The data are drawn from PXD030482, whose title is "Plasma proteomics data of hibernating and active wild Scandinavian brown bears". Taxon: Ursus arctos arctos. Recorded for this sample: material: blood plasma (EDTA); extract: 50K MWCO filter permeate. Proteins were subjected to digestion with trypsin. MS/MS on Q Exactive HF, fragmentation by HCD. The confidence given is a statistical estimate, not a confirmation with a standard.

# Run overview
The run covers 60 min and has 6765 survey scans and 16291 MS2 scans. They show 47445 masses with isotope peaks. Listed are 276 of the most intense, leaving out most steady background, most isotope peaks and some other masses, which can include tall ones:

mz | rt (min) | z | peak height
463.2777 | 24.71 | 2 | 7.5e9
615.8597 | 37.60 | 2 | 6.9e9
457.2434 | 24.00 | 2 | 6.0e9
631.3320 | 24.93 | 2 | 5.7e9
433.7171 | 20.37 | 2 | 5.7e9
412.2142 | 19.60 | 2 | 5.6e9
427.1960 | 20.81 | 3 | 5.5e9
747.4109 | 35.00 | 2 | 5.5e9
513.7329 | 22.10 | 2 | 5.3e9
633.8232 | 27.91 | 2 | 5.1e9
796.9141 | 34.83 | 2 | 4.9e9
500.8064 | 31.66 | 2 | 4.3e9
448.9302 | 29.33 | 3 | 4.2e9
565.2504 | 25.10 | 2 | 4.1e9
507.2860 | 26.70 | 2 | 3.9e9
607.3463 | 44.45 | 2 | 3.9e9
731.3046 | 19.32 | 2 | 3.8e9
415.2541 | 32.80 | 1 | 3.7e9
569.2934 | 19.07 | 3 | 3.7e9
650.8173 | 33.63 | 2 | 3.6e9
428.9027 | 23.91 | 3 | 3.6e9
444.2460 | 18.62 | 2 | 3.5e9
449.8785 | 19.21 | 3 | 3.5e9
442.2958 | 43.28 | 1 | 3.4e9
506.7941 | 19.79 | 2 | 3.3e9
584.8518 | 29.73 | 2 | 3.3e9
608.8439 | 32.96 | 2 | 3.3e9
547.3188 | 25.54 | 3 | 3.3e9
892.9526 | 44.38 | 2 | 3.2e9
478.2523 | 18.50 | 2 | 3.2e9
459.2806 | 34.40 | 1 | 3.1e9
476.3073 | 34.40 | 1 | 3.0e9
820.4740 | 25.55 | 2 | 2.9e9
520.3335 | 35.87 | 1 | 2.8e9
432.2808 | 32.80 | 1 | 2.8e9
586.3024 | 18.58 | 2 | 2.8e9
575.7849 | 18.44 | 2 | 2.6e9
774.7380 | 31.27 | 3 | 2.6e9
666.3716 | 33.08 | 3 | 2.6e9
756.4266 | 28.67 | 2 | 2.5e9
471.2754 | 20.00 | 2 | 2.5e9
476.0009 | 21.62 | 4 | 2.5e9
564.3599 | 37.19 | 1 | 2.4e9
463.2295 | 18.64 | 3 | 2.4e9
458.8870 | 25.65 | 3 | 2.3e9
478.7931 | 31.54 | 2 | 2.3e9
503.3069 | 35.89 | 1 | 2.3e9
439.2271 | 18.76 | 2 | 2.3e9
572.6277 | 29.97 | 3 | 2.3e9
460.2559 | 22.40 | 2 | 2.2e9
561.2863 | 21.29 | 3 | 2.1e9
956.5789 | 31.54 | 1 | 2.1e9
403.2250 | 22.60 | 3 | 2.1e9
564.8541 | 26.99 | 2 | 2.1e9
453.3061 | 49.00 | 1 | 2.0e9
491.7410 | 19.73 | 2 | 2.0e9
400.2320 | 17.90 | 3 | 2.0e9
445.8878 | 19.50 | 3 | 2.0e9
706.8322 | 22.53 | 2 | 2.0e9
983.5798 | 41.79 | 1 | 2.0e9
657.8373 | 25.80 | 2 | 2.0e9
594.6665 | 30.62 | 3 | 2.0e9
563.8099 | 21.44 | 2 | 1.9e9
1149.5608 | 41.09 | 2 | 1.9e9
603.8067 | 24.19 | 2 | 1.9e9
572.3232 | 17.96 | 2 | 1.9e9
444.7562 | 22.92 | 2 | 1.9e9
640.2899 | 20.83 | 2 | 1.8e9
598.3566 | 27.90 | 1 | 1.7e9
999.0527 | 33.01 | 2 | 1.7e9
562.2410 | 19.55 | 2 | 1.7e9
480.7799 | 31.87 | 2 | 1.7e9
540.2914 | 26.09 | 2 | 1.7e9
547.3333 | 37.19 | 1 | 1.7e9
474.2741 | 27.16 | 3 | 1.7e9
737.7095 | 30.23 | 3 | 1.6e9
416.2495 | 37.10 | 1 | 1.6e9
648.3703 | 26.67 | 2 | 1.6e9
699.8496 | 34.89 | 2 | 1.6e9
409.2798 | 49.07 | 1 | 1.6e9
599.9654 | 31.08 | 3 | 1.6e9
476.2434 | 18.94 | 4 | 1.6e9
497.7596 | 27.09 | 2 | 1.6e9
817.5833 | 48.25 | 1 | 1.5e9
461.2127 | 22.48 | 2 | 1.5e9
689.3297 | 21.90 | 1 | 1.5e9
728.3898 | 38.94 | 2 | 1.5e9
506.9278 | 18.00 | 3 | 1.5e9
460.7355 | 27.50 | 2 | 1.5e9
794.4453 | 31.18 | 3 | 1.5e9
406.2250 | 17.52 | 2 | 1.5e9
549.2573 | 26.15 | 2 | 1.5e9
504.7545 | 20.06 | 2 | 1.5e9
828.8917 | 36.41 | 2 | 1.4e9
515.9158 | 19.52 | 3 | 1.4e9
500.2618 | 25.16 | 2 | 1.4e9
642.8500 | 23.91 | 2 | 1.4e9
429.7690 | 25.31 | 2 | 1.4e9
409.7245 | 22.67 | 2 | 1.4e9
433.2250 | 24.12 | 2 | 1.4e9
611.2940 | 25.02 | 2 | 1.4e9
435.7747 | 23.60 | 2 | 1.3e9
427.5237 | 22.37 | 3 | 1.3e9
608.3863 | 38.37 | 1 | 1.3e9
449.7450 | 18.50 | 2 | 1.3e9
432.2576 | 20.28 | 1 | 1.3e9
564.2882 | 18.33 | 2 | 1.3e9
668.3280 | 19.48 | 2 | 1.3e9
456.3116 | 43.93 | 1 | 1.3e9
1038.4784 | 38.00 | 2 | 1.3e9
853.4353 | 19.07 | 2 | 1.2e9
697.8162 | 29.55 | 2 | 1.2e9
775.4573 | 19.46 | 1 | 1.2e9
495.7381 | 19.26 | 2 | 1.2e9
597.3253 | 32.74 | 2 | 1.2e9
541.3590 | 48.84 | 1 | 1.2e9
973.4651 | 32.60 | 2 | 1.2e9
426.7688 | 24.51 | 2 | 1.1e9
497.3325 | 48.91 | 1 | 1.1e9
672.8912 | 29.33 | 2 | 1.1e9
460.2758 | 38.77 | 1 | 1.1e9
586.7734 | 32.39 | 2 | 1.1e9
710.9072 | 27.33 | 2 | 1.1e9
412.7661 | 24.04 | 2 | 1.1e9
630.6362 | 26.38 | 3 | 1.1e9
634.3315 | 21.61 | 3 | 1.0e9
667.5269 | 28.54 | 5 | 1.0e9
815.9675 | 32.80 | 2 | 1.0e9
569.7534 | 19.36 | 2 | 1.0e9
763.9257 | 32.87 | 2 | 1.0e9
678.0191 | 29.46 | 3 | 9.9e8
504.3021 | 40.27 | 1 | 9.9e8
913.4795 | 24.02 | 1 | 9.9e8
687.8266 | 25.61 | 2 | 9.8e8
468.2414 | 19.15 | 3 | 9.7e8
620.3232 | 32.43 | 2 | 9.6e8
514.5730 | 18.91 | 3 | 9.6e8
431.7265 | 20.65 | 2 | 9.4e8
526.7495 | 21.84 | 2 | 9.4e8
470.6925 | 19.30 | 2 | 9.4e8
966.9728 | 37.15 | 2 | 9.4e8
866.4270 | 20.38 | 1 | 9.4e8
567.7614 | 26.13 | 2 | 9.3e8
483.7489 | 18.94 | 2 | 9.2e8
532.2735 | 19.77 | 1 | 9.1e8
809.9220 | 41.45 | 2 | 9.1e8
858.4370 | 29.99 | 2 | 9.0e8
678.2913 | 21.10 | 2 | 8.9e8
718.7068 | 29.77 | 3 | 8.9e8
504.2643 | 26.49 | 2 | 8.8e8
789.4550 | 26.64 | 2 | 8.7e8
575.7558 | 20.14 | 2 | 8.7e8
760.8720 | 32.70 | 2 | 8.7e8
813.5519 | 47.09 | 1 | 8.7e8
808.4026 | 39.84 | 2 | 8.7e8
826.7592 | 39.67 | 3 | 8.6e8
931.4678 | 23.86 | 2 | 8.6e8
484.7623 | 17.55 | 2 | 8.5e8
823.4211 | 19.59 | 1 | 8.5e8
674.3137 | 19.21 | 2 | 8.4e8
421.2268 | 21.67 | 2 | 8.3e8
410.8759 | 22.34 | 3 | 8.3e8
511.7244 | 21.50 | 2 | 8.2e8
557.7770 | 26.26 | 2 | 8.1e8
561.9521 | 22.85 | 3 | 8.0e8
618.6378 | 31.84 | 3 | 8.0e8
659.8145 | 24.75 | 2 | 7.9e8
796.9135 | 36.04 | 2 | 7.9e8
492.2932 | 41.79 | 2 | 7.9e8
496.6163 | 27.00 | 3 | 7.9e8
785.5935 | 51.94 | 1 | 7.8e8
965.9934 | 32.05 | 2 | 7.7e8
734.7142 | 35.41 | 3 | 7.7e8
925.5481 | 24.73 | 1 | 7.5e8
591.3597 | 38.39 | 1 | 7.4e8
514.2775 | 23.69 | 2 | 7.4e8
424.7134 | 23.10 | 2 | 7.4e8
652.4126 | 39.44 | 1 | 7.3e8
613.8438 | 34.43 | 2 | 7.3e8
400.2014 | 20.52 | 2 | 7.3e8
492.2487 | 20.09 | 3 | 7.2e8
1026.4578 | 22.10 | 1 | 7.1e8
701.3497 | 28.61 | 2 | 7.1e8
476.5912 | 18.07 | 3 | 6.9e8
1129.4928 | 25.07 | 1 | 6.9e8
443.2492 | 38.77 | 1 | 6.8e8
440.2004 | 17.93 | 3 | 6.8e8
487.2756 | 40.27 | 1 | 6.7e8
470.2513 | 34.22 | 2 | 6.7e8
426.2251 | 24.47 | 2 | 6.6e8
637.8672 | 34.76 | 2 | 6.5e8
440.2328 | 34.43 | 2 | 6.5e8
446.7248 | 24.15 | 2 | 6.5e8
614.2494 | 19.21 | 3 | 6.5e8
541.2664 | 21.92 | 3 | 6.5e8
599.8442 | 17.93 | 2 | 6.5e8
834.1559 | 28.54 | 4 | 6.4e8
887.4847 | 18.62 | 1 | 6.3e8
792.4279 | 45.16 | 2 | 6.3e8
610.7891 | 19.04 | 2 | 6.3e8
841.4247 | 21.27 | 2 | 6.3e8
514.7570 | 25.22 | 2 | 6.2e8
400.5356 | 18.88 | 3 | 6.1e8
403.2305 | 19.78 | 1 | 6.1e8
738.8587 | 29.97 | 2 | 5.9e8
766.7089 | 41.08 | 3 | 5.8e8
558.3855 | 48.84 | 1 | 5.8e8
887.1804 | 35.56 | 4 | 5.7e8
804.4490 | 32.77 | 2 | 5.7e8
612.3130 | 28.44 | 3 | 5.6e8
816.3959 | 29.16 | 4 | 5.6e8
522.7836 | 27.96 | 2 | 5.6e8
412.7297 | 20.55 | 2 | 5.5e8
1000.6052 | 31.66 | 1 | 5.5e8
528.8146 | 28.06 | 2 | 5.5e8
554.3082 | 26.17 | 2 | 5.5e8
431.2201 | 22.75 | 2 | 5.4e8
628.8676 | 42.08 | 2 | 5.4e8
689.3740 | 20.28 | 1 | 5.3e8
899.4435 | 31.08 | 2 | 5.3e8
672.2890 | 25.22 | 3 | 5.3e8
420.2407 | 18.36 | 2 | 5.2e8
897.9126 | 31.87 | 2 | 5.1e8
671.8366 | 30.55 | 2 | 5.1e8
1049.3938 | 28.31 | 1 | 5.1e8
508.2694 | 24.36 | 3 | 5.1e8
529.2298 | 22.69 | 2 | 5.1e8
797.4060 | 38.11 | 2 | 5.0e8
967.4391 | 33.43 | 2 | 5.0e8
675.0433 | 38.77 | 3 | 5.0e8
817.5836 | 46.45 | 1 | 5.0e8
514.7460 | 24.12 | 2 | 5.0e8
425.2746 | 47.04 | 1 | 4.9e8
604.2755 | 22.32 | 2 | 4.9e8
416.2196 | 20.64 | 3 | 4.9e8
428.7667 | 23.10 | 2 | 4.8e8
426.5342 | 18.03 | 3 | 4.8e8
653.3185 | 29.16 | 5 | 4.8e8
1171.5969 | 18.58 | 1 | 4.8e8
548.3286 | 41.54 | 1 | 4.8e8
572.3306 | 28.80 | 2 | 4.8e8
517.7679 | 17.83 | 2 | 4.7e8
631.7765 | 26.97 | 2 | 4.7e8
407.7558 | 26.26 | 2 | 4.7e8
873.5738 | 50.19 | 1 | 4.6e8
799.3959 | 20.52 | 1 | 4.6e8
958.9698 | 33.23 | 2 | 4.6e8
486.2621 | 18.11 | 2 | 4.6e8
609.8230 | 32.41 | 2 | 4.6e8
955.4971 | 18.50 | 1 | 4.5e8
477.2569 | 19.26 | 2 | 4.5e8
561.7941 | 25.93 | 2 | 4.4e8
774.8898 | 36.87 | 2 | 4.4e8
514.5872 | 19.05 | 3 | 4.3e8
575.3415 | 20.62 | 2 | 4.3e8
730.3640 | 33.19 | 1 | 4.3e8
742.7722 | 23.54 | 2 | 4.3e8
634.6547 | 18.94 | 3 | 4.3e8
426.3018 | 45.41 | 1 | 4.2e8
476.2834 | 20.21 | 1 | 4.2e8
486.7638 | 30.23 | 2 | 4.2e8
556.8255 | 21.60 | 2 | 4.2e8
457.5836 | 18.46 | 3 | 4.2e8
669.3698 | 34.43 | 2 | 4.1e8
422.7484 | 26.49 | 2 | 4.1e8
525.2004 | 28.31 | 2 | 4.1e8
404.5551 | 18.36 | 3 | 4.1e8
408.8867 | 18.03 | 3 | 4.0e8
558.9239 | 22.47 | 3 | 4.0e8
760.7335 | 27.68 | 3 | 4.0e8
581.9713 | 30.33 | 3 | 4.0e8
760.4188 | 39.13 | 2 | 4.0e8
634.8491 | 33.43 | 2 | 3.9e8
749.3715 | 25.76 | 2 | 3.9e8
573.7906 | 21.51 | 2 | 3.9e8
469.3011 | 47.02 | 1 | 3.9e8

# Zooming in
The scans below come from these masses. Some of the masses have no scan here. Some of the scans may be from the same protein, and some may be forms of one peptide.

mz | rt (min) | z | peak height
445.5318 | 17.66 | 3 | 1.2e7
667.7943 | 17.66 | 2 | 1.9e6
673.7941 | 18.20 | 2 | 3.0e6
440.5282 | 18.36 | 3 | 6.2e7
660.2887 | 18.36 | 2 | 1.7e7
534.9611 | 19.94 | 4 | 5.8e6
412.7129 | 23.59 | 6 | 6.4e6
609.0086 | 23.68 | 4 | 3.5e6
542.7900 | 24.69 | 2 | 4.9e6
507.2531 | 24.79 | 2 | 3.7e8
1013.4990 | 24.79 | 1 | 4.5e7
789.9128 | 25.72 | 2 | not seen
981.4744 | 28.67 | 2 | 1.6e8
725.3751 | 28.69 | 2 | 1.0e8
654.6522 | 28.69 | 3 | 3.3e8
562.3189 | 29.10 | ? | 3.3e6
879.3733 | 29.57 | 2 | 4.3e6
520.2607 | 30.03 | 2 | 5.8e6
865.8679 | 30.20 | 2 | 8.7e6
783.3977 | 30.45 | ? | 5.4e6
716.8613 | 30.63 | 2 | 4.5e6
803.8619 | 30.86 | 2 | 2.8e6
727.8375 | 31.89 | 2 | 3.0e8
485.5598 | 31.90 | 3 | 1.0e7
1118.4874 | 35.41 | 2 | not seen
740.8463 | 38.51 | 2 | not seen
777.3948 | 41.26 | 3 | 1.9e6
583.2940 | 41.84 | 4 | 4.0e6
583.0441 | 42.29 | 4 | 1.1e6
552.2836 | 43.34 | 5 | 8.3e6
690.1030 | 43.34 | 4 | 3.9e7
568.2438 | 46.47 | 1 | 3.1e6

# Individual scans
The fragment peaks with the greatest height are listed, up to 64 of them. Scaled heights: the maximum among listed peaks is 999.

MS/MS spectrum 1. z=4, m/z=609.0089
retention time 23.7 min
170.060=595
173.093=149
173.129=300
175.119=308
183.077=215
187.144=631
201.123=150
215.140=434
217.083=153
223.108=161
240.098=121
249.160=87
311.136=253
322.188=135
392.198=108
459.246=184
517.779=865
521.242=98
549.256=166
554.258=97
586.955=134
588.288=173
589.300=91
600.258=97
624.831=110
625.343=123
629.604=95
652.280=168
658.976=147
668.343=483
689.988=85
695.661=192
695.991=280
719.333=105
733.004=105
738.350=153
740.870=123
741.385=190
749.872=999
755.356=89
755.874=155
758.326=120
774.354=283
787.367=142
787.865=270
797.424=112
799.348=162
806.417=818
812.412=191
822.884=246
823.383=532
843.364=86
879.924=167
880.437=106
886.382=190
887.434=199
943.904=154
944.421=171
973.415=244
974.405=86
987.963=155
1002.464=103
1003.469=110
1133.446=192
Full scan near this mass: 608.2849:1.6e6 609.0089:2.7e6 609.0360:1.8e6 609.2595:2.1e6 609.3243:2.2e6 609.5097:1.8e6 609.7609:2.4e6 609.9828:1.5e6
Peak labels:
392.198	y3 +NMK
521.242	y4 +E
652.280	y5 +M
799.348	y6 +F
886.382	y7 +S
973.415	y8 +S
1133.446	y9 +C(cam)
843.364	y14++
943.904	y16++ +SN
629.604	y16+++
Suggested sequence: WC(cam)TVSNHEASKC(cam)SSFMENMK (fairly high)

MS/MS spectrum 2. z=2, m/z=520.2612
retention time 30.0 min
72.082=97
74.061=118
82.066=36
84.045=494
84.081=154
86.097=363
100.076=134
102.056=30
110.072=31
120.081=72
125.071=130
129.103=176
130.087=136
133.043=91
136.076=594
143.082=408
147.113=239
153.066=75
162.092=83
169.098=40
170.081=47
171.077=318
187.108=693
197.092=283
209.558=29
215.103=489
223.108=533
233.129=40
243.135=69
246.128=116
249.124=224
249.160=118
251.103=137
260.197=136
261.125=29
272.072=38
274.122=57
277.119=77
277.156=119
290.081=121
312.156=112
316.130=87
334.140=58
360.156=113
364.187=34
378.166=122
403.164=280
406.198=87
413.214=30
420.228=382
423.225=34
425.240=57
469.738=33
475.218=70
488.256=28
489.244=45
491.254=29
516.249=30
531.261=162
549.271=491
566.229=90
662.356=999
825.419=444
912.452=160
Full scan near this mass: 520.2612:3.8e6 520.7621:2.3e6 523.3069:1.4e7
Peak labels:
147.113	y1 +K
260.197	y2 +I
420.228	y3 +C(cam)
549.271	y4 +E
662.356	y5 +L
825.419	y6 +Y
413.214	y6++
912.452	y7 +S
215.103	b2 +(+26)-TS
378.166	b3 +Y
491.254	b4 +L
129.103	y1-H2O
130.087	y1-NH3
531.261	y4-H2O
197.092	b2-H2O
360.156	b3-H2O
100.076	a1
187.108	a2
223.108	int. SY-CO
243.135	int. LE
246.128	int. C(cam)I-CO
249.160	int. YL-CO
251.103	int. SY
272.072	int. EC(cam)-H2O
274.122	int. C(cam)I
277.156	int. YL
290.081	int. EC(cam)
364.187	int. SYL
403.164	int. LEC(cam)
406.198	int. YLE
516.249	int. LEC(cam)I
566.229	int. YLEC(cam)
74.061	imm. T
84.045	imm. E-H2O
84.081	imm. K-NH3
86.097	imm. L/I
102.056	imm. E
133.043	imm. C(cam)
136.076	imm. Y
Suggested sequence: (+26)-TSYLEC(cam)IK (fairly high)

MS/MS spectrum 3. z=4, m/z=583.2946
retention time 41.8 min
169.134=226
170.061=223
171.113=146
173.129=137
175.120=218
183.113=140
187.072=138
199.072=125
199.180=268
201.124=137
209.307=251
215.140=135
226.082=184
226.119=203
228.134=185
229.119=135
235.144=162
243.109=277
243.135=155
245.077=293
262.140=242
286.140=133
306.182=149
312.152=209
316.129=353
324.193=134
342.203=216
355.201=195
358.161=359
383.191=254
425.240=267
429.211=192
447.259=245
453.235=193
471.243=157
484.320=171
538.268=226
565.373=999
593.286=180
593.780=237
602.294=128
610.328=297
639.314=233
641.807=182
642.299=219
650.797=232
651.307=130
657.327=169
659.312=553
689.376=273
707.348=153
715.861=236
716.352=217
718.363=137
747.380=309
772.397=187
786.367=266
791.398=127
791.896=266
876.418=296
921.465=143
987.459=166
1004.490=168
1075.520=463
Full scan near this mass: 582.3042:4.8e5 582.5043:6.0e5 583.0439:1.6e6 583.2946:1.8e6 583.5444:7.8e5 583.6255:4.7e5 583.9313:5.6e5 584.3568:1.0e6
Peak labels:
262.140	y2 +DK
447.259	y4 +GK
610.328	y5 +Y
747.380	y6 +H
876.418	y7 +E
1004.490	y8 +Q
1075.520	y9 +A
538.268	y9++
602.294	y10++ +Q
659.312	y11++ +N
715.861	y12++ +L
772.397	y13++ +L
245.077	b2 +ED
358.161	b3 +L
471.243	b4 +I
657.327	b5 +W
786.367	b6 +E
593.286	y5-NH3
987.459	y8-NH3
593.780	y10-NH3++
650.797	y11-NH3++
707.348	y12-NH3++
453.235	b4-H2O
639.314	b5-H2O
201.124	int. DL-CO
215.140	int. EL-CO
228.134	int. LN
229.119	int. DL
243.109	int. NQ
243.135	int. EL
316.129	int. WE
342.203	int. DLI
429.211	int. IWE
Suggested sequence: EDLIWELLNQAQEHYGKDK isolated at M+1 (high)

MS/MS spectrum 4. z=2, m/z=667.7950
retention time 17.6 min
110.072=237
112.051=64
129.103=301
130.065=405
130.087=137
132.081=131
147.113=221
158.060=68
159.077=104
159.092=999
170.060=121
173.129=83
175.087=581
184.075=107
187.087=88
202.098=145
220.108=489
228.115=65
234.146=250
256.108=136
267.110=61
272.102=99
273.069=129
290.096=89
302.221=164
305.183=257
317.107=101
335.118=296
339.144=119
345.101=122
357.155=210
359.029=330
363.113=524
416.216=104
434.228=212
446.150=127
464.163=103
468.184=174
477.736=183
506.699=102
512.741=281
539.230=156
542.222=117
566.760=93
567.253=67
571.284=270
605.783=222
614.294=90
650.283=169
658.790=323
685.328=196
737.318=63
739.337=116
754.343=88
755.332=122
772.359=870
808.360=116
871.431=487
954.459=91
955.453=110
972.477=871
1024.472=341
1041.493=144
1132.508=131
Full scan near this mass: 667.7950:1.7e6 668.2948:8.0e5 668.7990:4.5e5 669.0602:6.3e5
Peak labels:
147.113	y1 +K
234.146	y2 +S
305.183	y3 +A
434.228	y4 +E
571.284	y5 +H
685.328	y6 +N
772.359	y7 +S
871.431	y8 +V
972.477	y9 +T
1132.508	y10 +C(cam)
566.760	y10++
363.113	b2 +W(ox)C(cam)
464.163	b3 +T
129.103	y1-H2O
130.087	y1-NH3
416.216	y4-H2O
754.343	y7-H2O
755.332	y7-NH3
954.459	y9-H2O
955.453	y9-NH3
477.736	y9-H2O++
345.101	b2-H2O
446.150	b3-H2O
506.699	b8-H2O++
542.222	b9-H2O++
175.087	a1
335.118	a2
658.790	prec-H2O++
159.077	int. AS
267.110	int. HE
339.144	int. SNH
468.184	int. SNHE
110.072	imm. H
159.092	imm. W
Suggested sequence: W(ox)C(cam)TVSNHEASK (fairly high)

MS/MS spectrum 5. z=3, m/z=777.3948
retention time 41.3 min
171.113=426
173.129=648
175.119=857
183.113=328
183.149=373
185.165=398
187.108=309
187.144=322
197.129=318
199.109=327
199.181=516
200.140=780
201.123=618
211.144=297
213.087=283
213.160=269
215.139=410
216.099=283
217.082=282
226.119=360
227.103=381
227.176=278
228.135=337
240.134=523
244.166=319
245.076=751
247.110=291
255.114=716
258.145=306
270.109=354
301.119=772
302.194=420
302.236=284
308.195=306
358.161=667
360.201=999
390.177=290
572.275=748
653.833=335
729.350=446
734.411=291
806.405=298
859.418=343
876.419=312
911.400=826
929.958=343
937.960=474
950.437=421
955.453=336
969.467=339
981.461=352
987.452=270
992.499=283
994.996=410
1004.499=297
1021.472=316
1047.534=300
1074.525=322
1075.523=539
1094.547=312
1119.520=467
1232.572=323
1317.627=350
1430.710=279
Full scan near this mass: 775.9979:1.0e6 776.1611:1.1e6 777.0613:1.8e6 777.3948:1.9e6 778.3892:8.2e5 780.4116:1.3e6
Peak labels:
876.419	y7
1004.499	y8 +Q
1075.523	y9 +A
1317.627	y11 +NQ
1430.710	y12 +L
929.958	y15++ +WEL
245.076	b2 +ED
358.161	b3 +L
187.108	y3-NH3++
987.452	y8-NH3
217.082	a2
Suggested sequence: EDLIWELLNQAQEHYGKDK isolated at M+1 (medium)

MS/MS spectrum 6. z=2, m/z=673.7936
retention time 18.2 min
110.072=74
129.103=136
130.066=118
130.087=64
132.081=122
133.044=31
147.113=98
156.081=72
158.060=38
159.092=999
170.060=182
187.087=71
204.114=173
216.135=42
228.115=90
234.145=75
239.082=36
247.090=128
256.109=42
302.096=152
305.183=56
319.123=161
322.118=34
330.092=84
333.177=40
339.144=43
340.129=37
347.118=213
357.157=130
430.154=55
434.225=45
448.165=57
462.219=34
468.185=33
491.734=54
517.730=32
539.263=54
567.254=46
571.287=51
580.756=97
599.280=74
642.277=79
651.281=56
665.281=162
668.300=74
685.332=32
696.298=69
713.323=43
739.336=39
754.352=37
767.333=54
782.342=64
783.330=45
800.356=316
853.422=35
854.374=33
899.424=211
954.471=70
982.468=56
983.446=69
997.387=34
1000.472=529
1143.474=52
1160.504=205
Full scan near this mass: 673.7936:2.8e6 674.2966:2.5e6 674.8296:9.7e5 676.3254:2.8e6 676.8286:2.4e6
Against scan 4, the neutral mass is about 12.00 Da heavier. Shared peaks include that scan's y1, y2, y3, y4, y5 and y6.
Peak labels:
147.113	y1 +K
234.145	y2 +S
305.183	y3 +A
434.225	y4 +E
571.287	y5 +H
685.332	y6 +N
800.356	y7 +S(fo)
899.424	y8 +V
1000.472	y9 +T
1160.504	y10 +C(cam)
580.756	y10++
347.118	b2 +WC(cam)
448.165	b3 +T
129.103	y1-H2O
130.087	y1-NH3
216.135	y2-H2O
668.300	y6-NH3
782.342	y7-H2O
783.330	y7-NH3
982.468	y9-H2O
983.446	y9-NH3
491.734	y9-H2O++
1143.474	y10-NH3
430.154	b3-H2O
319.123	a2
665.281	prec-NH3++
110.072	imm. H
133.044	imm. C(cam)
159.092	imm. W
Suggested sequence: WC(cam)TVS(fo)NHEASK (low)

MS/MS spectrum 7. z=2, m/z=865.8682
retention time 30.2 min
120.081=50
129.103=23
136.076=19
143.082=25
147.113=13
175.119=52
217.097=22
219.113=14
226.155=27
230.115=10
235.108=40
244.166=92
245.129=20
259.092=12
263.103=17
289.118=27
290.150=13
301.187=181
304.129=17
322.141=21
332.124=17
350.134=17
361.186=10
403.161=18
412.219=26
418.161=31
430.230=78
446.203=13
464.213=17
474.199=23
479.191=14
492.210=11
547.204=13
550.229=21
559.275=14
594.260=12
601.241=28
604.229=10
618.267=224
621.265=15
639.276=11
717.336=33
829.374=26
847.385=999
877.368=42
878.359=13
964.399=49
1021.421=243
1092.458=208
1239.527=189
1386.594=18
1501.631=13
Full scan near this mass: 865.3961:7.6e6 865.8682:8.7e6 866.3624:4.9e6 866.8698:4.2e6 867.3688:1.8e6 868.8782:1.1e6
Peak labels:
175.119	y1 +R
290.150	y2 +D
361.186	y3 +A
618.267	y5 +PC(cam)
717.336	y6 +V
877.368	y7 +C(cam)
964.399	y8 +S
1021.421	y9 +G
1092.458	y10 +A
1239.527	y11 +F
1386.594	y12 +F
1501.631	y13 +N(deam)
143.082	b2 +AA
230.115	b3 +S
492.210	b5 +N(deam)F
639.276	b6 +F
601.241	y5-NH3
474.199	b5-H2O
621.265	b6-H2O
464.213	a5
219.113	int. FA
235.108	int. N(deam)F-CO
263.103	int. N(deam)F
332.124	int. SN(deam)F-H2O
350.134	int. SN(deam)F
120.081	imm. F
Suggested sequence: AASN(deam)FFAGSC(cam)VPC(cam)ADR (high)

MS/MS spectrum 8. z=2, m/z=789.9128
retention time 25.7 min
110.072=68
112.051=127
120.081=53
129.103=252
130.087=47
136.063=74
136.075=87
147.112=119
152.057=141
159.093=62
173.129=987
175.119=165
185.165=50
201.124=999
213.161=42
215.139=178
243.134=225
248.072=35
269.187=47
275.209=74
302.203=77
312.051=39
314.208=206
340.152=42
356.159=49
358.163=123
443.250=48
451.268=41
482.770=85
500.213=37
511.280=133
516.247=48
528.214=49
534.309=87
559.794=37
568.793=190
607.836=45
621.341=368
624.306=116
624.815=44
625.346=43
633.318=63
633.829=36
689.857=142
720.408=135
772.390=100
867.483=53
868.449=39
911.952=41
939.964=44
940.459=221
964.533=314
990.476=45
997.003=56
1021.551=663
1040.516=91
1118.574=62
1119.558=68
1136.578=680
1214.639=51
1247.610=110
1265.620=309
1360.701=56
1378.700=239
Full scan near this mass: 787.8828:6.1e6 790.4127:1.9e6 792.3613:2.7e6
Peak labels:
147.112	y1 +K
275.209	y2 +K
534.309	y4 +C(cam)V
621.341	y5 +S
720.408	y6 +V
867.483	y7 +F
964.533	y8 +P
482.770	y8++
1021.551	y9 +G
511.280	y9++
1136.578	y10 +N(deam)
568.793	y10++
1265.620	y11 +E
633.318	y11++
1378.700	y12 +L
689.857	y12++
201.124	b2 +TV
314.208	b3 +L
443.250	b4 +E
129.103	y1-H2O
130.087	y1-NH3
1118.574	y10-H2O
1119.558	y10-NH3
559.794	y10-H2O++
1247.610	y11-H2O
624.306	y11-H2O++
1360.701	y12-H2O
173.129	a2
185.165	int. VL-CO
213.161	int. VL
215.139	int. LE-CO
243.134	int. LE
248.072	int. SC(cam)
340.152	int. LEN(deam)-H2O
358.163	int. LEN(deam)
120.081	imm. F
Suggested sequence: TVLEN(deam)GPFVSC(cam)VKK (high)

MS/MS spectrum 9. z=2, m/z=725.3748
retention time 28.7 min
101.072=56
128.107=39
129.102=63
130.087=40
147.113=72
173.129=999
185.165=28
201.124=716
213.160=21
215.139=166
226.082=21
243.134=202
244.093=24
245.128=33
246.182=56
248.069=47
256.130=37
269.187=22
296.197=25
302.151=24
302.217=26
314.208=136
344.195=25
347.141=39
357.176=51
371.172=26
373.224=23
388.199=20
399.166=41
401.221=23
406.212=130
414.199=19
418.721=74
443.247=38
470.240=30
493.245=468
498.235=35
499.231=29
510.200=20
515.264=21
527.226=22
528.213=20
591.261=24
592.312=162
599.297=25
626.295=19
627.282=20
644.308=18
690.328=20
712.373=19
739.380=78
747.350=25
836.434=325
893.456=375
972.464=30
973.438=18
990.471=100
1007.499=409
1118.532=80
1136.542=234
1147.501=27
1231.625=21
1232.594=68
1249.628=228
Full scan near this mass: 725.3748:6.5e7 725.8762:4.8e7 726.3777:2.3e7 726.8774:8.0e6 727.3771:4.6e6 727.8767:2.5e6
Compared with scan 8, this peptide measures about 129.08 Da lighter. Recurring here: scan 8's b2, b3, b4 and y1. Shifted by that mass: scan 8's y10 to 1007.499 (y9 here), y11 to 1136.542 (y10 here), y12 to 1249.628 (y11 here).
Peak labels:
147.113	y1 +K
246.182	y2 +V
406.212	y3 +C(cam)
493.245	y4 +S
592.312	y5 +V
739.380	y6 +F
836.434	y7 +P
418.721	y7++
893.456	y8 +G
1007.499	y9 +N
1136.542	y10 +E
1249.628	y11 +L
201.124	b2 +TV
314.208	b3 +L
443.247	b4 +E
129.102	y1-H2O
130.087	y1-NH3
388.199	y3-H2O
990.471	y9-NH3
1118.532	y10-H2O
1231.625	y11-H2O
1232.594	y11-NH3
296.197	b3-H2O
173.129	a2
185.165	int. VL-CO
213.160	int. VL
215.139	int. LE-CO
226.082	int. EN-H2O
243.134	int. LE
244.093	int. EN
245.128	int. PF
248.069	int. SC(cam)
302.151	int. GPF
344.195	int. PFV
347.141	int. VSC(cam)
357.176	int. LEN
401.221	int. GPFV
414.199	int. LENG
591.261	int. PFVSC(cam)
690.328	int. PFVSC(cam)V
Suggested sequence: TVLENGPFVSC(cam)VK (high)

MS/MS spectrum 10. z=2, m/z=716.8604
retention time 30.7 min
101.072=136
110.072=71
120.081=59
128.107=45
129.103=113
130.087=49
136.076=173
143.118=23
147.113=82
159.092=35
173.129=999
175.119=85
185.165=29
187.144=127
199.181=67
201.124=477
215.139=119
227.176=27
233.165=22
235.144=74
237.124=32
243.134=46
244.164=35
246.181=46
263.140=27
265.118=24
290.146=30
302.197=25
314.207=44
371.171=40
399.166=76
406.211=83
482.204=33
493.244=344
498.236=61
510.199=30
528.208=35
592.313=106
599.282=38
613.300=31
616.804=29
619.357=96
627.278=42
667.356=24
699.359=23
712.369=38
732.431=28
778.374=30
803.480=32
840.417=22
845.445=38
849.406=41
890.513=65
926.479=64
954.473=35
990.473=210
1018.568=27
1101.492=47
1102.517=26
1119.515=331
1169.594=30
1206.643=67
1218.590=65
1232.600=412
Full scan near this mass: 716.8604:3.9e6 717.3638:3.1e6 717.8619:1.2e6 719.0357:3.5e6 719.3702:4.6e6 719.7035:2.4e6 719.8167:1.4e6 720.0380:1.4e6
Relative to scan 9, this peptide measures about 17.03 Da lighter. The peaks in common include scan 9's b2, b3, y1, y2, y3, y4 and y5. Moved by the same mass: scan 9's y9 to 990.473, y10 to 1119.515, y11 to 1232.600.
Peak labels:
147.113	y1 +K
246.181	y2 +V
406.211	y3 +C(cam)
493.244	y4 +S
592.313	y5 +V
990.473	y9
1119.515	y10 +E
1232.600	y11 +L
616.804	y11++
201.124	b2 +TV
314.207	b3 +L
129.103	y1-H2O
130.087	y1-NH3
173.129	a2
215.139	int. LE-CO
243.134	int. LE
399.166	int. N(-nh3)GPF
120.081	imm. F
Suggested sequence: TVLEN(-nh3)GPFVSC(cam)VK (medium)

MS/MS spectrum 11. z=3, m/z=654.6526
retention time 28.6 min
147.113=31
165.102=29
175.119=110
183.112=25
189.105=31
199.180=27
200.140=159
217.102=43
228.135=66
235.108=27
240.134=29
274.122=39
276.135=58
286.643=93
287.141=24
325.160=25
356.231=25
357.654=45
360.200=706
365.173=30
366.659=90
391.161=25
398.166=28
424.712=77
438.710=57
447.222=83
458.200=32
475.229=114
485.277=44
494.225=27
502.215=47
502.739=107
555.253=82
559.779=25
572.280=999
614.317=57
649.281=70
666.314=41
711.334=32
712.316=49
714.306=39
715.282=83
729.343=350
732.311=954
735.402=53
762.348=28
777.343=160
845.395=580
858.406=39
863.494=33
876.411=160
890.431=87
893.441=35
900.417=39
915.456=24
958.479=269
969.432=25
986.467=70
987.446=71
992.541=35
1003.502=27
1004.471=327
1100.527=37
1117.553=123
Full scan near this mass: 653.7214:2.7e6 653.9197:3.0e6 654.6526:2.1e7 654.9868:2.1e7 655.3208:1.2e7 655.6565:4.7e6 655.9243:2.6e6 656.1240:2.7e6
Peak labels:
175.119	y1 +R
360.200	y3 +GQ
475.229	y4 +D
572.280	y5 +P
286.643	y5++
732.311	y6 +C(cam)
366.659	y6++
845.395	y7 +L
958.479	y8 +L
228.135	b2 +NL
356.231	b3 +K
485.277	b4 +E
614.317	b5 +E
729.343	b6 +D
365.173	b6++
876.411	b7 +F
438.710	b7++
1004.471	b8 +Q
502.739	b8++
1117.553	b9 +L
458.200	y4-NH3
555.253	y5-NH3
714.306	y6-H2O
715.282	y6-NH3
357.654	y6-H2O++
915.456	y15-H2O++
711.334	b6-H2O
712.316	b6-NH3
858.406	b7-H2O
986.467	b8-H2O
987.446	b8-NH3
494.225	b8-NH3++
1100.527	b9-NH3
200.140	a2
274.122	int. LC(cam)
276.135	int. FQ
391.161	int. DFQ
398.166	int. PDGQ
502.215	int. KEED
Suggested sequence: NLKEEDFQLLC(cam)PDGQR (high)

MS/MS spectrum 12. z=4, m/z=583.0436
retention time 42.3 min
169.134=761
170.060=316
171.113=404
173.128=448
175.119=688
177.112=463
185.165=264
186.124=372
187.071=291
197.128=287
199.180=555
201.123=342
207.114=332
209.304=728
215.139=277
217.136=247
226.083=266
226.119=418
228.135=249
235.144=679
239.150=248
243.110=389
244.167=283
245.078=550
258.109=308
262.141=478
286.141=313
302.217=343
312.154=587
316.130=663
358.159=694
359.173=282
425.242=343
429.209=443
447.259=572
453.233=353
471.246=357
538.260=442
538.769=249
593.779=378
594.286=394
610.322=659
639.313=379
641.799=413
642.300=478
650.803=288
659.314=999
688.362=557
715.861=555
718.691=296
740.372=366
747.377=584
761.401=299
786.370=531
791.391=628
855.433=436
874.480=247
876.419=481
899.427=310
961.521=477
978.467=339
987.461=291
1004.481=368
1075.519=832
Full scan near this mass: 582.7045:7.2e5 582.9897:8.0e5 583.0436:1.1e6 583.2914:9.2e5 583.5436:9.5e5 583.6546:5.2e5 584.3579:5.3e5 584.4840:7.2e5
Peak labels:
262.141	y2 +DK
447.259	y4 +GK
610.322	y5 +Y
747.377	y6 +H
876.419	y7 +E
1004.481	y8 +Q
1075.519	y9 +A
538.260	y9++
359.173	y9+++
659.314	y11++ +NQ
715.861	y12++ +L
245.078	b2 +ED
358.159	b3 +L
471.246	b4 +I
786.370	b6 +WE
987.461	y8-NH3
593.779	y10-NH3++
650.803	y11-NH3++
453.233	b4-H2O
639.313	b5-H2O
594.286	y10-NH3++ isotope
Suggested sequence: EDLIWELLNQAQEHYGKDK (high)

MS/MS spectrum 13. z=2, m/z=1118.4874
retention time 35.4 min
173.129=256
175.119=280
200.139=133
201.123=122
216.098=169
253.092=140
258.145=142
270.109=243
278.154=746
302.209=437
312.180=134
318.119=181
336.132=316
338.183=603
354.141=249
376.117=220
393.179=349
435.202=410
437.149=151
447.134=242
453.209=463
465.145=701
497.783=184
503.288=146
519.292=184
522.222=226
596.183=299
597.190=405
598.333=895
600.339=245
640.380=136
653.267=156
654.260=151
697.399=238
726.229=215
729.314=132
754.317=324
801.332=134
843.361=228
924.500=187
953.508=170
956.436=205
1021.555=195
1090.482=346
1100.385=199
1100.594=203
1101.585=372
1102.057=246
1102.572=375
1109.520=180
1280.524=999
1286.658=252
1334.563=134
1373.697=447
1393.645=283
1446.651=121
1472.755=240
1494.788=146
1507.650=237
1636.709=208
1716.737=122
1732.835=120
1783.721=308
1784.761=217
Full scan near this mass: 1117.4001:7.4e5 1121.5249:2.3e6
Peak labels:
175.119	y1 +R
338.183	y2 +Y
754.317	y5 +WDD
1280.524	y10
1507.650	y12 +NL
1636.709	y13 +E
253.092	b2 +HS(fo)
354.141	b3 +T
453.209	b4 +V
729.314	b6 +FE
843.361	b7 +N
956.436	b8 +L
336.132	b3-H2O
435.202	b4-H2O
Suggested sequence: HS(fo)TVFENLPNEADWDDYR (fairly high)

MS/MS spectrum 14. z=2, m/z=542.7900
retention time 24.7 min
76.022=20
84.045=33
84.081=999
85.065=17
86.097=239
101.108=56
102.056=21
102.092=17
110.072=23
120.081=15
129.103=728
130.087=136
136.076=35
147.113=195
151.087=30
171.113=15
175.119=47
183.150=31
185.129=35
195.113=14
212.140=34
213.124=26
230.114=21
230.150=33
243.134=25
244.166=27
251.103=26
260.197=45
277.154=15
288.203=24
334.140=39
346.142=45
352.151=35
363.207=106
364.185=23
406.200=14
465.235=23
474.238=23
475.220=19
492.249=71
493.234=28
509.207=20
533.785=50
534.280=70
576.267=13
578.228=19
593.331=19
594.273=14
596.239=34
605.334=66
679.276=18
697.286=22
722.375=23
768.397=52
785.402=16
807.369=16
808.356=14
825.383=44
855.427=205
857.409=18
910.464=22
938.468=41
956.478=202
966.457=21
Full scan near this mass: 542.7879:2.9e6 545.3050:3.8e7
Peak labels:
147.113	y1 +K
260.197	y2 +I
363.207	y3 +C
492.249	y4 +E
605.334	y5 +L
768.397	y6 +Y
855.427	y7 +S
956.478	y8 +T
230.150	b2 +KT
593.331	b5 +SYL
722.375	b6 +E
825.383	b7 +C
938.468	b8 +I
129.103	y1-H2O
130.087	y1-NH3
474.238	y4-H2O
475.220	y4-NH3
212.140	b2-H2O
213.124	b2-NH3
807.369	b7-H2O
808.356	b7-NH3
101.108	a1
533.785	prec-H2O++
534.280	prec-NH3++
243.134	int. LE
251.103	int. SY
277.154	int. YL
334.140	int. TSY-H2O
346.142	int. LEC
352.151	int. TSY
364.185	int. SYL
406.200	int. YLE
465.235	int. TSYL
493.234	int. SYLE
509.207	int. YLEC
84.045	imm. E-H2O
84.081	imm. K-NH3
86.097	imm. L/I
102.056	imm. E
136.076	imm. Y
Suggested sequence: KTSYLECIK (high)

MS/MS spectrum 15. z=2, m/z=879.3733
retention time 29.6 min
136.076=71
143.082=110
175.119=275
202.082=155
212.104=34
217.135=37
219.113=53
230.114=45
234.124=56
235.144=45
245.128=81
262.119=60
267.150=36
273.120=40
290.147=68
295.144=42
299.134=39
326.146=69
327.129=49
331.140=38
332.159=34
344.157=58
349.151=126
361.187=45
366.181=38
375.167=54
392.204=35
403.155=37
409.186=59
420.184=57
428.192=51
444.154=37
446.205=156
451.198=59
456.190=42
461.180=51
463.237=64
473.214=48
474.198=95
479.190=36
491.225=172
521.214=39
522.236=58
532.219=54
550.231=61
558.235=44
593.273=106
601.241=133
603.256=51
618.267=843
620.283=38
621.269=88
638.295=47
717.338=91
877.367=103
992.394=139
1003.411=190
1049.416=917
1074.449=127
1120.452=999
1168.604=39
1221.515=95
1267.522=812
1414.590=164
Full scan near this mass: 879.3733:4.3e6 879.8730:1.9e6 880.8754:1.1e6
Relative to scan 7, this peptide measures about 27.01 Da heavier. Recurring here: scan 7's b2, b3, y1, y2, y3, y5, y6 and y7.
Peak labels:
175.119	y1 +R
290.147	y2 +D
361.187	y3 +A
521.214	y4 +C(cam)
618.267	y5 +P
717.338	y6 +V
877.367	y7 +C(cam)
992.394	y8 +S(fo)
1049.416	y9 +G
1120.452	y10 +A
1267.522	y11 +F
1414.590	y12 +F
143.082	b2 +AA
230.114	b3 +S
344.157	b4 +N
491.225	b5 +F
638.295	b6 +F
273.120	y2-NH3
601.241	y5-NH3
212.104	b3-H2O
326.146	b4-H2O
327.129	b4-NH3
473.214	b5-H2O
474.198	b5-NH3
620.283	b6-H2O
621.269	b6-NH3
202.082	int. SN
219.113	int. FA
234.124	int. NF-CO
262.119	int. NF
267.150	int. FF-CO
295.144	int. FF
331.140	int. SNF-H2O
349.151	int. SNF
366.181	int. FFA
409.186	int. NFF
444.154	int. PC(cam)AD
Suggested sequence: AASNFFAGS(fo)C(cam)VPC(cam)ADR (fairly high)

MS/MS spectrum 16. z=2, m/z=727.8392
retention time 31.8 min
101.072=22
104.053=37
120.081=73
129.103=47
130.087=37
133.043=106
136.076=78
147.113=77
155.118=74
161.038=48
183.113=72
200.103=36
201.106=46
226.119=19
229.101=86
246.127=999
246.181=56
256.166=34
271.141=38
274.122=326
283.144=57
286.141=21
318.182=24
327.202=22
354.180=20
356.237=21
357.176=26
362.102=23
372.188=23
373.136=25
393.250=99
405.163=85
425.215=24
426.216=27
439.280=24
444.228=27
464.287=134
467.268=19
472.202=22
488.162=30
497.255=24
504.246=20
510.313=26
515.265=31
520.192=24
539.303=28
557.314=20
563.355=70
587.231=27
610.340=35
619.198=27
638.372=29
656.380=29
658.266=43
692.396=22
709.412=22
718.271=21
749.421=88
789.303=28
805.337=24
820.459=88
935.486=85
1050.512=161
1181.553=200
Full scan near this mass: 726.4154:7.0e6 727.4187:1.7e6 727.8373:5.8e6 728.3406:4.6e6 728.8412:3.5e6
Peak labels:
147.113	y1 +K
246.181	y2 +V
393.250	y3 +F
464.287	y4 +A
563.355	y5 +V
692.396	y6 +E
749.421	y7 +G
820.459	y8 +A
935.486	y9 +D
1050.512	y10 +D
1181.553	y11 +M
274.122	b2 +C(cam)L
405.163	b3 +M
520.192	b4 +D
129.103	y1-H2O
130.087	y1-NH3
133.043	a1
246.127	a2
286.141	int. GEV
318.182	int. VAF
357.176	int. AGEV
362.102	int. MDD
373.136	int. DAGE
104.053	imm. M
120.081	imm. F
Suggested sequence: C(cam)LMDDAGEVAFVK (high)

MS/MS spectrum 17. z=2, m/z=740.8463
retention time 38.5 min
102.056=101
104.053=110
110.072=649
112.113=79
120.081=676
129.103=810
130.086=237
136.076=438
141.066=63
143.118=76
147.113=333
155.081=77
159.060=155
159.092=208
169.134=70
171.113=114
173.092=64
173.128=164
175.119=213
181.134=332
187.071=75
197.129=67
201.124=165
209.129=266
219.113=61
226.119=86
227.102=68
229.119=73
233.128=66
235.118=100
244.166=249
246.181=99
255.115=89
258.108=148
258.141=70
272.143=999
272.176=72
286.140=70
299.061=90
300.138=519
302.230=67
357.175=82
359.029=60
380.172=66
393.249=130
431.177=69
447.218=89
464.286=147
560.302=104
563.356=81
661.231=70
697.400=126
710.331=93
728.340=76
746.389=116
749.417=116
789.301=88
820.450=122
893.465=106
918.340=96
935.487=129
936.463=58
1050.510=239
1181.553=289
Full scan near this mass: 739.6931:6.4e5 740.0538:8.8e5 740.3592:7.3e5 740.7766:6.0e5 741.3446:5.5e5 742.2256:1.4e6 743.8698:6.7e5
Against scan 16, the neutral mass is about 26.01 Da heavier. Recurring here: that scan's y3, y4, y5, y7, y8, y9, y10 and y11. Shifted by that mass: scan 16's b2 to 300.138, b3 to 431.177.
Peak labels:
147.113	y1 +K
246.181	y2 +V
393.249	y3 +F
464.286	y4 +A
563.356	y5 +V
749.417	y7 +GE
820.450	y8 +A
935.487	y9 +D
1050.510	y10 +D
1181.553	y11 +M
300.138	b2 +(+26)-C(cam)L
431.177	b3 +M
661.231	b5 +DD
918.340	b8 +AGE
129.103	y1-H2O
130.086	y1-NH3
159.060	a1
272.143	a2
143.118	int. VA-CO
171.113	int. VA
187.071	int. DA
201.124	int. EV-CO
219.113	int. AF
229.119	int. EV
258.108	int. AGE
286.140	int. GEV
357.175	int. AGEV
102.056	imm. E
104.053	imm. M
120.081	imm. F
Suggested sequence: (+26)-C(cam)LMDDAGEVAFVK (fairly high)

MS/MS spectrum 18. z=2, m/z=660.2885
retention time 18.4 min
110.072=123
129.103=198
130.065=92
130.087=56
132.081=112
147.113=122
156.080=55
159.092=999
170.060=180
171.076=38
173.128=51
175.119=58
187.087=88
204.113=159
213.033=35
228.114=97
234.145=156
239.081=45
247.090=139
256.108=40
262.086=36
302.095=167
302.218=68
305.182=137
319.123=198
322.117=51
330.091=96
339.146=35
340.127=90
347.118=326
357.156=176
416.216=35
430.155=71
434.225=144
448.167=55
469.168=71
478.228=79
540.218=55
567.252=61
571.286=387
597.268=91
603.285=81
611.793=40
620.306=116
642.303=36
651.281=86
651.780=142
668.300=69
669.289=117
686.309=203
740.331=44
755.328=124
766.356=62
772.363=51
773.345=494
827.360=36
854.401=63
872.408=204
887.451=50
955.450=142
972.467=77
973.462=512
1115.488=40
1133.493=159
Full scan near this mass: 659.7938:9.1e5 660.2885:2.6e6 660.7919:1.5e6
Against scan 4, this peptide measures about 15.01 Da lighter. Recurring here: that scan's y1, y2, y3, y4 and y5.
Peak labels:
147.113	y1 +K
234.145	y2 +S
305.182	y3 +A
434.225	y4 +E
571.286	y5 +H
686.309	y6 +N(deam)
773.345	y7 +S
872.408	y8 +V
973.462	y9 +T
1133.493	y10 +C(cam)
567.252	y10++
347.118	b2 +WC(cam)
448.167	b3 +T
129.103	y1-H2O
130.087	y1-NH3
416.216	y4-H2O
668.300	y6-H2O
669.289	y6-NH3
755.328	y7-H2O
854.401	y8-H2O
955.450	y9-H2O
478.228	y9-H2O++
1115.488	y10-H2O
430.155	b3-H2O
319.123	a2
651.281	prec-H2O++
651.780	prec-NH3++
262.086	int. C(cam)T
322.117	int. SN(deam)H-H2O
340.127	int. SN(deam)H
469.168	int. SN(deam)HE
110.072	imm. H
159.092	imm. W
Suggested sequence: WC(cam)TVSN(deam)HEASK (high)

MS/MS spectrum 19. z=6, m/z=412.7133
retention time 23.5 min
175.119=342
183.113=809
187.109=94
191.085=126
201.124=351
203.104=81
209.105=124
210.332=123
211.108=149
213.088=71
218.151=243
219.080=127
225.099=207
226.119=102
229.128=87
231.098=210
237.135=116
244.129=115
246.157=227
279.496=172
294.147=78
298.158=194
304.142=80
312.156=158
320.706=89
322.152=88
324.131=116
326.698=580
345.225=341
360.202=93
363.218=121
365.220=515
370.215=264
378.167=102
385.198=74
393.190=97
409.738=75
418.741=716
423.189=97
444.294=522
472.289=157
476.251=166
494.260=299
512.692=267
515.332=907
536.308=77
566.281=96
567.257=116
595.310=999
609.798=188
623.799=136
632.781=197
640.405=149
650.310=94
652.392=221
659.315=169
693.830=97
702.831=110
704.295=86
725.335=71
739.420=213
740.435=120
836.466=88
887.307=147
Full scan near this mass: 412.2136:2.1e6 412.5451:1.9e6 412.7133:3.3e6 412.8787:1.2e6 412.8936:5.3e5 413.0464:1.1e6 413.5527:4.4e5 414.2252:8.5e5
Peak labels:
175.119	y1 +R
246.157	y2 +A
345.225	y3 +V
444.294	y4 +V
515.332	y5 +A
652.392	y6 +H
326.698	y6++
739.420	y7 +S
370.215	y7++
418.741	y8++ +P
279.496	y8+++
219.080	b2 +MS
632.781	b10++
229.128	y2-NH3
409.738	y8-H2O++
191.085	a2
304.142	int. PSH-H2O
322.152	int. PSH
393.190	int. PSHA
Suggested sequence: MSVDKYKDC(cam)HLASVPSHAVVAR isolated at M+1 (fairly high)

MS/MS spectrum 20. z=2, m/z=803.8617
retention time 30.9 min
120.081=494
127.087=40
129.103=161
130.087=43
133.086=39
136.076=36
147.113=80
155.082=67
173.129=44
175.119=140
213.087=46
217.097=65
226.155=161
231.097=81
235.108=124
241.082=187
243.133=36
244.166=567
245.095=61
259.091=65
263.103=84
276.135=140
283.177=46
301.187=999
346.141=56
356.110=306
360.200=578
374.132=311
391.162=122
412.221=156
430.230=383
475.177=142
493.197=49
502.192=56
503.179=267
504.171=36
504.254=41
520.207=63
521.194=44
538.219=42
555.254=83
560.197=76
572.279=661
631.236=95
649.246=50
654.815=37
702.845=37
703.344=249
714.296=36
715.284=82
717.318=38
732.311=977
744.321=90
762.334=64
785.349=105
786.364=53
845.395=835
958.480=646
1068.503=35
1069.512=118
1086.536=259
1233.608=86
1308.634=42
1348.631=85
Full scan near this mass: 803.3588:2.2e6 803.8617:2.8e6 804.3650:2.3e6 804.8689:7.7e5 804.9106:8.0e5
Compared with scan 11, this peptide measures about 355.23 Da lighter. Recurring here: that scan's y1, y3, y5, y6, y7 and y8. Shifted by that mass: that scan's b5 to 259.091 (b2 here), b7 to 521.194 (b4 here), b8 to 649.246 (b5 here), b9 to 762.334 (b6 here).
Peak labels:
175.119	y1 +R
360.200	y3 +GQ
572.279	y5 +PD
732.311	y6 +C(cam)
845.395	y7 +L
958.480	y8 +L
1086.536	y9 +Q
1233.608	y10 +F
1348.631	y11 +D
259.091	b2 +EE
521.194	b4 +DF
649.246	b5 +Q
762.334	b6 +L
555.254	y5-NH3
714.296	y6-H2O
715.284	y6-NH3
1069.512	y9-NH3
241.082	b2-H2O
356.110	b3-H2O
503.179	b4-H2O
631.236	b5-H2O
744.321	b6-H2O
231.097	a2
493.197	a4
213.087	int. PD
235.108	int. DF-CO
263.103	int. DF
276.135	int. FQ
391.162	int. DFQ
520.207	int. EDFQ
120.081	imm. F
Suggested sequence: EEDFQLLC(cam)PDGQR (high)

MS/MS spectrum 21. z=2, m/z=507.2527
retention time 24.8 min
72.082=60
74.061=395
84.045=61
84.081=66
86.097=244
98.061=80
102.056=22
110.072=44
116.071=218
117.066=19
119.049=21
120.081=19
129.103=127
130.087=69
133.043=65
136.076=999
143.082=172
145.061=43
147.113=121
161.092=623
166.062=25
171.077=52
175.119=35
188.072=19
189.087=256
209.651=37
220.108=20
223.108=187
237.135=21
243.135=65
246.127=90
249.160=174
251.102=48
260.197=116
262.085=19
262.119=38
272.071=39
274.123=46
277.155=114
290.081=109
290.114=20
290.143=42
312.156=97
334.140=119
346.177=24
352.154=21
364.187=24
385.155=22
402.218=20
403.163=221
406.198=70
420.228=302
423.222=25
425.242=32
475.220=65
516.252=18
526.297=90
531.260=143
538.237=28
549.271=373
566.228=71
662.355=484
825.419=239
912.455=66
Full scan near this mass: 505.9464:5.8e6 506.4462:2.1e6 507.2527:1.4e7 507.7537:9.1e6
Against scan 2, the neutral mass is about 26.02 Da lighter. Recurring here: scan 2's y1, y2, y3, y4, y5, y6 and y7. Shifted by that mass: scan 2's b2 to 189.087, b3 to 352.154.
Peak labels:
147.113	y1 +K
260.197	y2 +I
420.228	y3 +C(cam)
549.271	y4 +E
662.355	y5 +L
825.419	y6 +Y
912.455	y7 +S
189.087	b2 +TS
352.154	b3 +Y
129.103	y1-H2O
130.087	y1-NH3
402.218	y3-H2O
531.260	y4-H2O
171.077	b2-H2O
334.140	b3-H2O
74.061	a1
161.092	a2
223.108	int. SY-CO
243.135	int. LE
246.127	int. C(cam)I-CO
249.160	int. YL-CO
251.102	int. SY
262.085	int. EC(cam)-CO
272.071	int. EC(cam)-H2O
274.123	int. C(cam)I
277.155	int. YL
290.081	int. EC(cam)
346.177	int. SYL-H2O
364.187	int. SYL
385.155	int. LEC(cam)-H2O
403.163	int. LEC(cam)
406.198	int. YLE
516.252	int. LEC(cam)I
566.228	int. YLEC(cam)
84.045	imm. E-H2O
84.081	imm. K-NH3
86.097	imm. L/I
102.056	imm. E
133.043	imm. C(cam)
136.076	imm. Y
Suggested sequence: TSYLEC(cam)IK (high)

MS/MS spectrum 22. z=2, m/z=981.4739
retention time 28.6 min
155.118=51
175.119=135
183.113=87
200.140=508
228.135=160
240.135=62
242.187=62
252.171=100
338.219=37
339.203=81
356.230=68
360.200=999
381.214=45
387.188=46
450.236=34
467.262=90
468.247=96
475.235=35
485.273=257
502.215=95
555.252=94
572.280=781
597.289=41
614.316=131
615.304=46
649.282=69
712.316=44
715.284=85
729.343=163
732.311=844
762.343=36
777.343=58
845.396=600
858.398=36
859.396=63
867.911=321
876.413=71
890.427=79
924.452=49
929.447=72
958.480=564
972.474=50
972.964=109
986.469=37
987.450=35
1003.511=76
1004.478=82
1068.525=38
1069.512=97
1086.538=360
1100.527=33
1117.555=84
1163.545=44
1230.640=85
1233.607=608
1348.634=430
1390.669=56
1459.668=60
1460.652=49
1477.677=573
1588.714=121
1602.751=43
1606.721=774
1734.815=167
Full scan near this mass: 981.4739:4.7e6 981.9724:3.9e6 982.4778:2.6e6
The same neutral mass as scan 11, in a different charge state and at about the same time. Recurring here: that scan's b8, b9, y1, y3, y5, y6, y7 and y8.
Peak labels:
175.119	y1 +R
360.200	y3 +GQ
572.280	y5 +PD
732.311	y6 +C(cam)
845.396	y7 +L
958.480	y8 +L
1086.538	y9 +Q
1233.607	y10 +F
1348.634	y11 +D
1477.677	y12 +E
1606.721	y13 +E
1734.815	y14 +K
867.911	y14++
924.452	y15++ +L
228.135	b2 +NL
356.230	b3 +K
485.273	b4 +E
614.316	b5 +E
729.343	b6 +D
876.413	b7 +F
1004.478	b8 +Q
1117.555	b9 +L
1230.640	b10 +L
1390.669	b11 +C(cam)
1602.751	b13 +PD
555.252	y5-NH3
715.284	y6-NH3
1068.525	y9-H2O
1069.512	y9-NH3
1459.668	y12-H2O
1460.652	y12-NH3
1588.714	y13-H2O
338.219	b3-H2O
339.203	b3-NH3
467.262	b4-H2O
468.247	b4-NH3
597.289	b5-NH3
712.316	b6-NH3
858.398	b7-H2O
986.469	b8-H2O
987.450	b8-NH3
1100.527	b9-NH3
200.140	a2
972.474	prec-H2O++
972.964	prec-NH3++
242.187	int. LK
387.188	int. KEE
502.215	int. KEED
Suggested sequence: NLKEEDFQLLC(cam)PDGQR (high)

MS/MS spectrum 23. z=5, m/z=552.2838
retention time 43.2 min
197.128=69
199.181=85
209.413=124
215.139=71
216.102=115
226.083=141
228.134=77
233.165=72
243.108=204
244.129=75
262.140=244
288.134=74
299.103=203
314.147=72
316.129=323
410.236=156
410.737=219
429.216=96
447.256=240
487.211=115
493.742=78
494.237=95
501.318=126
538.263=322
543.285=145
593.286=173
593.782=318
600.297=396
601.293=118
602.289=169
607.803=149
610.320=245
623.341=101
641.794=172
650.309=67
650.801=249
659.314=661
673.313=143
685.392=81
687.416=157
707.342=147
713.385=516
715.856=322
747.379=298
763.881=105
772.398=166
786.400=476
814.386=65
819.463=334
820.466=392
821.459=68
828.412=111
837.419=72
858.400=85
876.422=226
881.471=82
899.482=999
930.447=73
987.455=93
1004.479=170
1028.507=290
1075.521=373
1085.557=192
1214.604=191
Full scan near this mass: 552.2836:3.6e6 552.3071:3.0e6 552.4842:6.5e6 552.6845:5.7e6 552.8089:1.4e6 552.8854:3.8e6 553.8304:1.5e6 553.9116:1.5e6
Relative to scan 12, the neutral mass is about 428.24 Da heavier. The peaks in common include that scan's y5, y6, y7, y8, y9, y9++, y11++ and y12++. Shifted by that mass: that scan's b2 to 673.313 (b7 here), b3 to 786.400 (b8 here), b4 to 899.482 (b9 here), b6 to 1214.604 (b11 here).
Peak labels:
262.140	y2 +DK
447.256	y4 +GK
610.320	y5 +Y
747.379	y6 +H
876.422	y7 +E
1004.479	y8 +Q
1075.521	y9 +A
538.263	y9++
602.289	y10++ +Q
659.314	y11++ +N
715.856	y12++ +L
772.398	y13++ +L
244.129	b3 +SVG
673.313	b7
786.400	b8 +L
899.482	b9 +I
1085.557	b10 +W
543.285	b10++
1214.604	b11 +E
607.803	b11++
987.455	y8-NH3
493.742	y8-H2O++
593.782	y10-NH3++
650.309	y11-H2O++
650.801	y11-NH3++
707.342	y12-NH3++
763.881	y13-NH3++
828.412	y14-NH3++
881.471	b9-H2O
228.134	int. LN
243.108	int. NQ
288.134	int. WE-CO
314.147	int. NQA
316.129	int. WE
429.216	int. IWE
Suggested sequence: SVGGKEDLIWELLNQAQEHYGKDK (high)

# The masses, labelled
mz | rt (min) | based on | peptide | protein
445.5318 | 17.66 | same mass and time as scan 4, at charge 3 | W(ox)C(cam)TVSNHEASK | Serotransferrin (A0A452RUE7)
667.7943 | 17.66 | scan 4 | W(ox)C(cam)TVSNHEASK | Serotransferrin (A0A452RUE7)
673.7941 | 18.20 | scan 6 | WC(cam)TVS(fo)NHEASK (uncertain) | Serotransferrin (A0A452RUE7), if the peptide is right
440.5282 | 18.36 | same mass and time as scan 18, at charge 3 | WC(cam)TVSN(deam)HEASK | Serotransferrin (A0A452RUE7)
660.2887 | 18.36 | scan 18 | WC(cam)TVSN(deam)HEASK | Serotransferrin (A0A452RUE7)
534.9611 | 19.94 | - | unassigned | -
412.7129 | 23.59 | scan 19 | MSVDKYKDC(cam)HLASVPSHAVVAR isolated at M+1 | Serotransferrin (A0A452RUE7)
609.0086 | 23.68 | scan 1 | WC(cam)TVSNHEASKC(cam)SSFMENMK | Serotransferrin (A0A452RUE7)
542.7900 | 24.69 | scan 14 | KTSYLECIK | Serotransferrin (A0A452RUE7)
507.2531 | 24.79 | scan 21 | TSYLEC(cam)IK | Serotransferrin (A0A452RUE7)
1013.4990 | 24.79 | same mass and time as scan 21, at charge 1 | TSYLEC(cam)IK | Serotransferrin (A0A452RUE7)
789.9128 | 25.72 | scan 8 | TVLEN(deam)GPFVSC(cam)VKK | Serotransferrin (A0A452RUE7)
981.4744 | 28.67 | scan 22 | NLKEEDFQLLC(cam)PDGQR | a variant or close relative of Serotransferrin (A0A452RUE7)
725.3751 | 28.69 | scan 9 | TVLENGPFVSC(cam)VK | Serotransferrin (A0A452RUE7)
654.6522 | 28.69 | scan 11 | NLKEEDFQLLC(cam)PDGQR | a variant or close relative of Serotransferrin (A0A452RUE7)
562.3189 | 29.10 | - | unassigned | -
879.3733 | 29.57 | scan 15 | AASNFFAGS(fo)C(cam)VPC(cam)ADR | Serotransferrin (A0A452RUE7)
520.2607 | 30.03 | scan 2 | (+26)-TSYLEC(cam)IK | Serotransferrin (A0A452RUE7)
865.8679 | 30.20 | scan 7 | AASN(deam)FFAGSC(cam)VPC(cam)ADR | Serotransferrin (A0A452RUE7)
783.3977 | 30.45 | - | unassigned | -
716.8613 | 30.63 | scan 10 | TVLEN(-nh3)GPFVSC(cam)VK (uncertain) | Serotransferrin (A0A452RUE7), if the peptide is right
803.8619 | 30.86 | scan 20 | EEDFQLLC(cam)PDGQR | a variant or close relative of Serotransferrin (A0A452RUE7)
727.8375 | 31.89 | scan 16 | C(cam)LMDDAGEVAFVK | Serotransferrin (A0A452RUE7)
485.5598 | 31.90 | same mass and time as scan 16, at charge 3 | C(cam)LMDDAGEVAFVK | Serotransferrin (A0A452RUE7)
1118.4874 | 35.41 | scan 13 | HS(fo)TVFENLPNEADWDDYR | Serotransferrin (A0A452RUE7)
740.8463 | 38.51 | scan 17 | (+26)-C(cam)LMDDAGEVAFVK | Serotransferrin (A0A452RUE7)
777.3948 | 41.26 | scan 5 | EDLIWELLNQAQEHYGKDK isolated at M+1 (uncertain) | Serotransferrin (A0A452RUE7), if the peptide is right
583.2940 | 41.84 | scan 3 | EDLIWELLNQAQEHYGKDK isolated at M+1 | Serotransferrin (A0A452RUE7)
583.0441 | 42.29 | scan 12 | EDLIWELLNQAQEHYGKDK | Serotransferrin (A0A452RUE7)
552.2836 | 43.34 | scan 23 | SVGGKEDLIWELLNQAQEHYGKDK | Serotransferrin (A0A452RUE7)
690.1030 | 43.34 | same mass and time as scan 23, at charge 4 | SVGGKEDLIWELLNQAQEHYGKDK | Serotransferrin (A0A452RUE7)
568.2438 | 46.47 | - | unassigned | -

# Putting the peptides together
- Scans 1, 2, 3, 4, 7, 8, 9, 11, 12, 13, 14, 15, 16, 17, 18, 19, 20, 21, 22 and 23: 14 peptides of Serotransferrin (TF, A0A452RUE7, Ursus americanus) or of its close relatives. Scans 5, 6 and 10 may belong here too.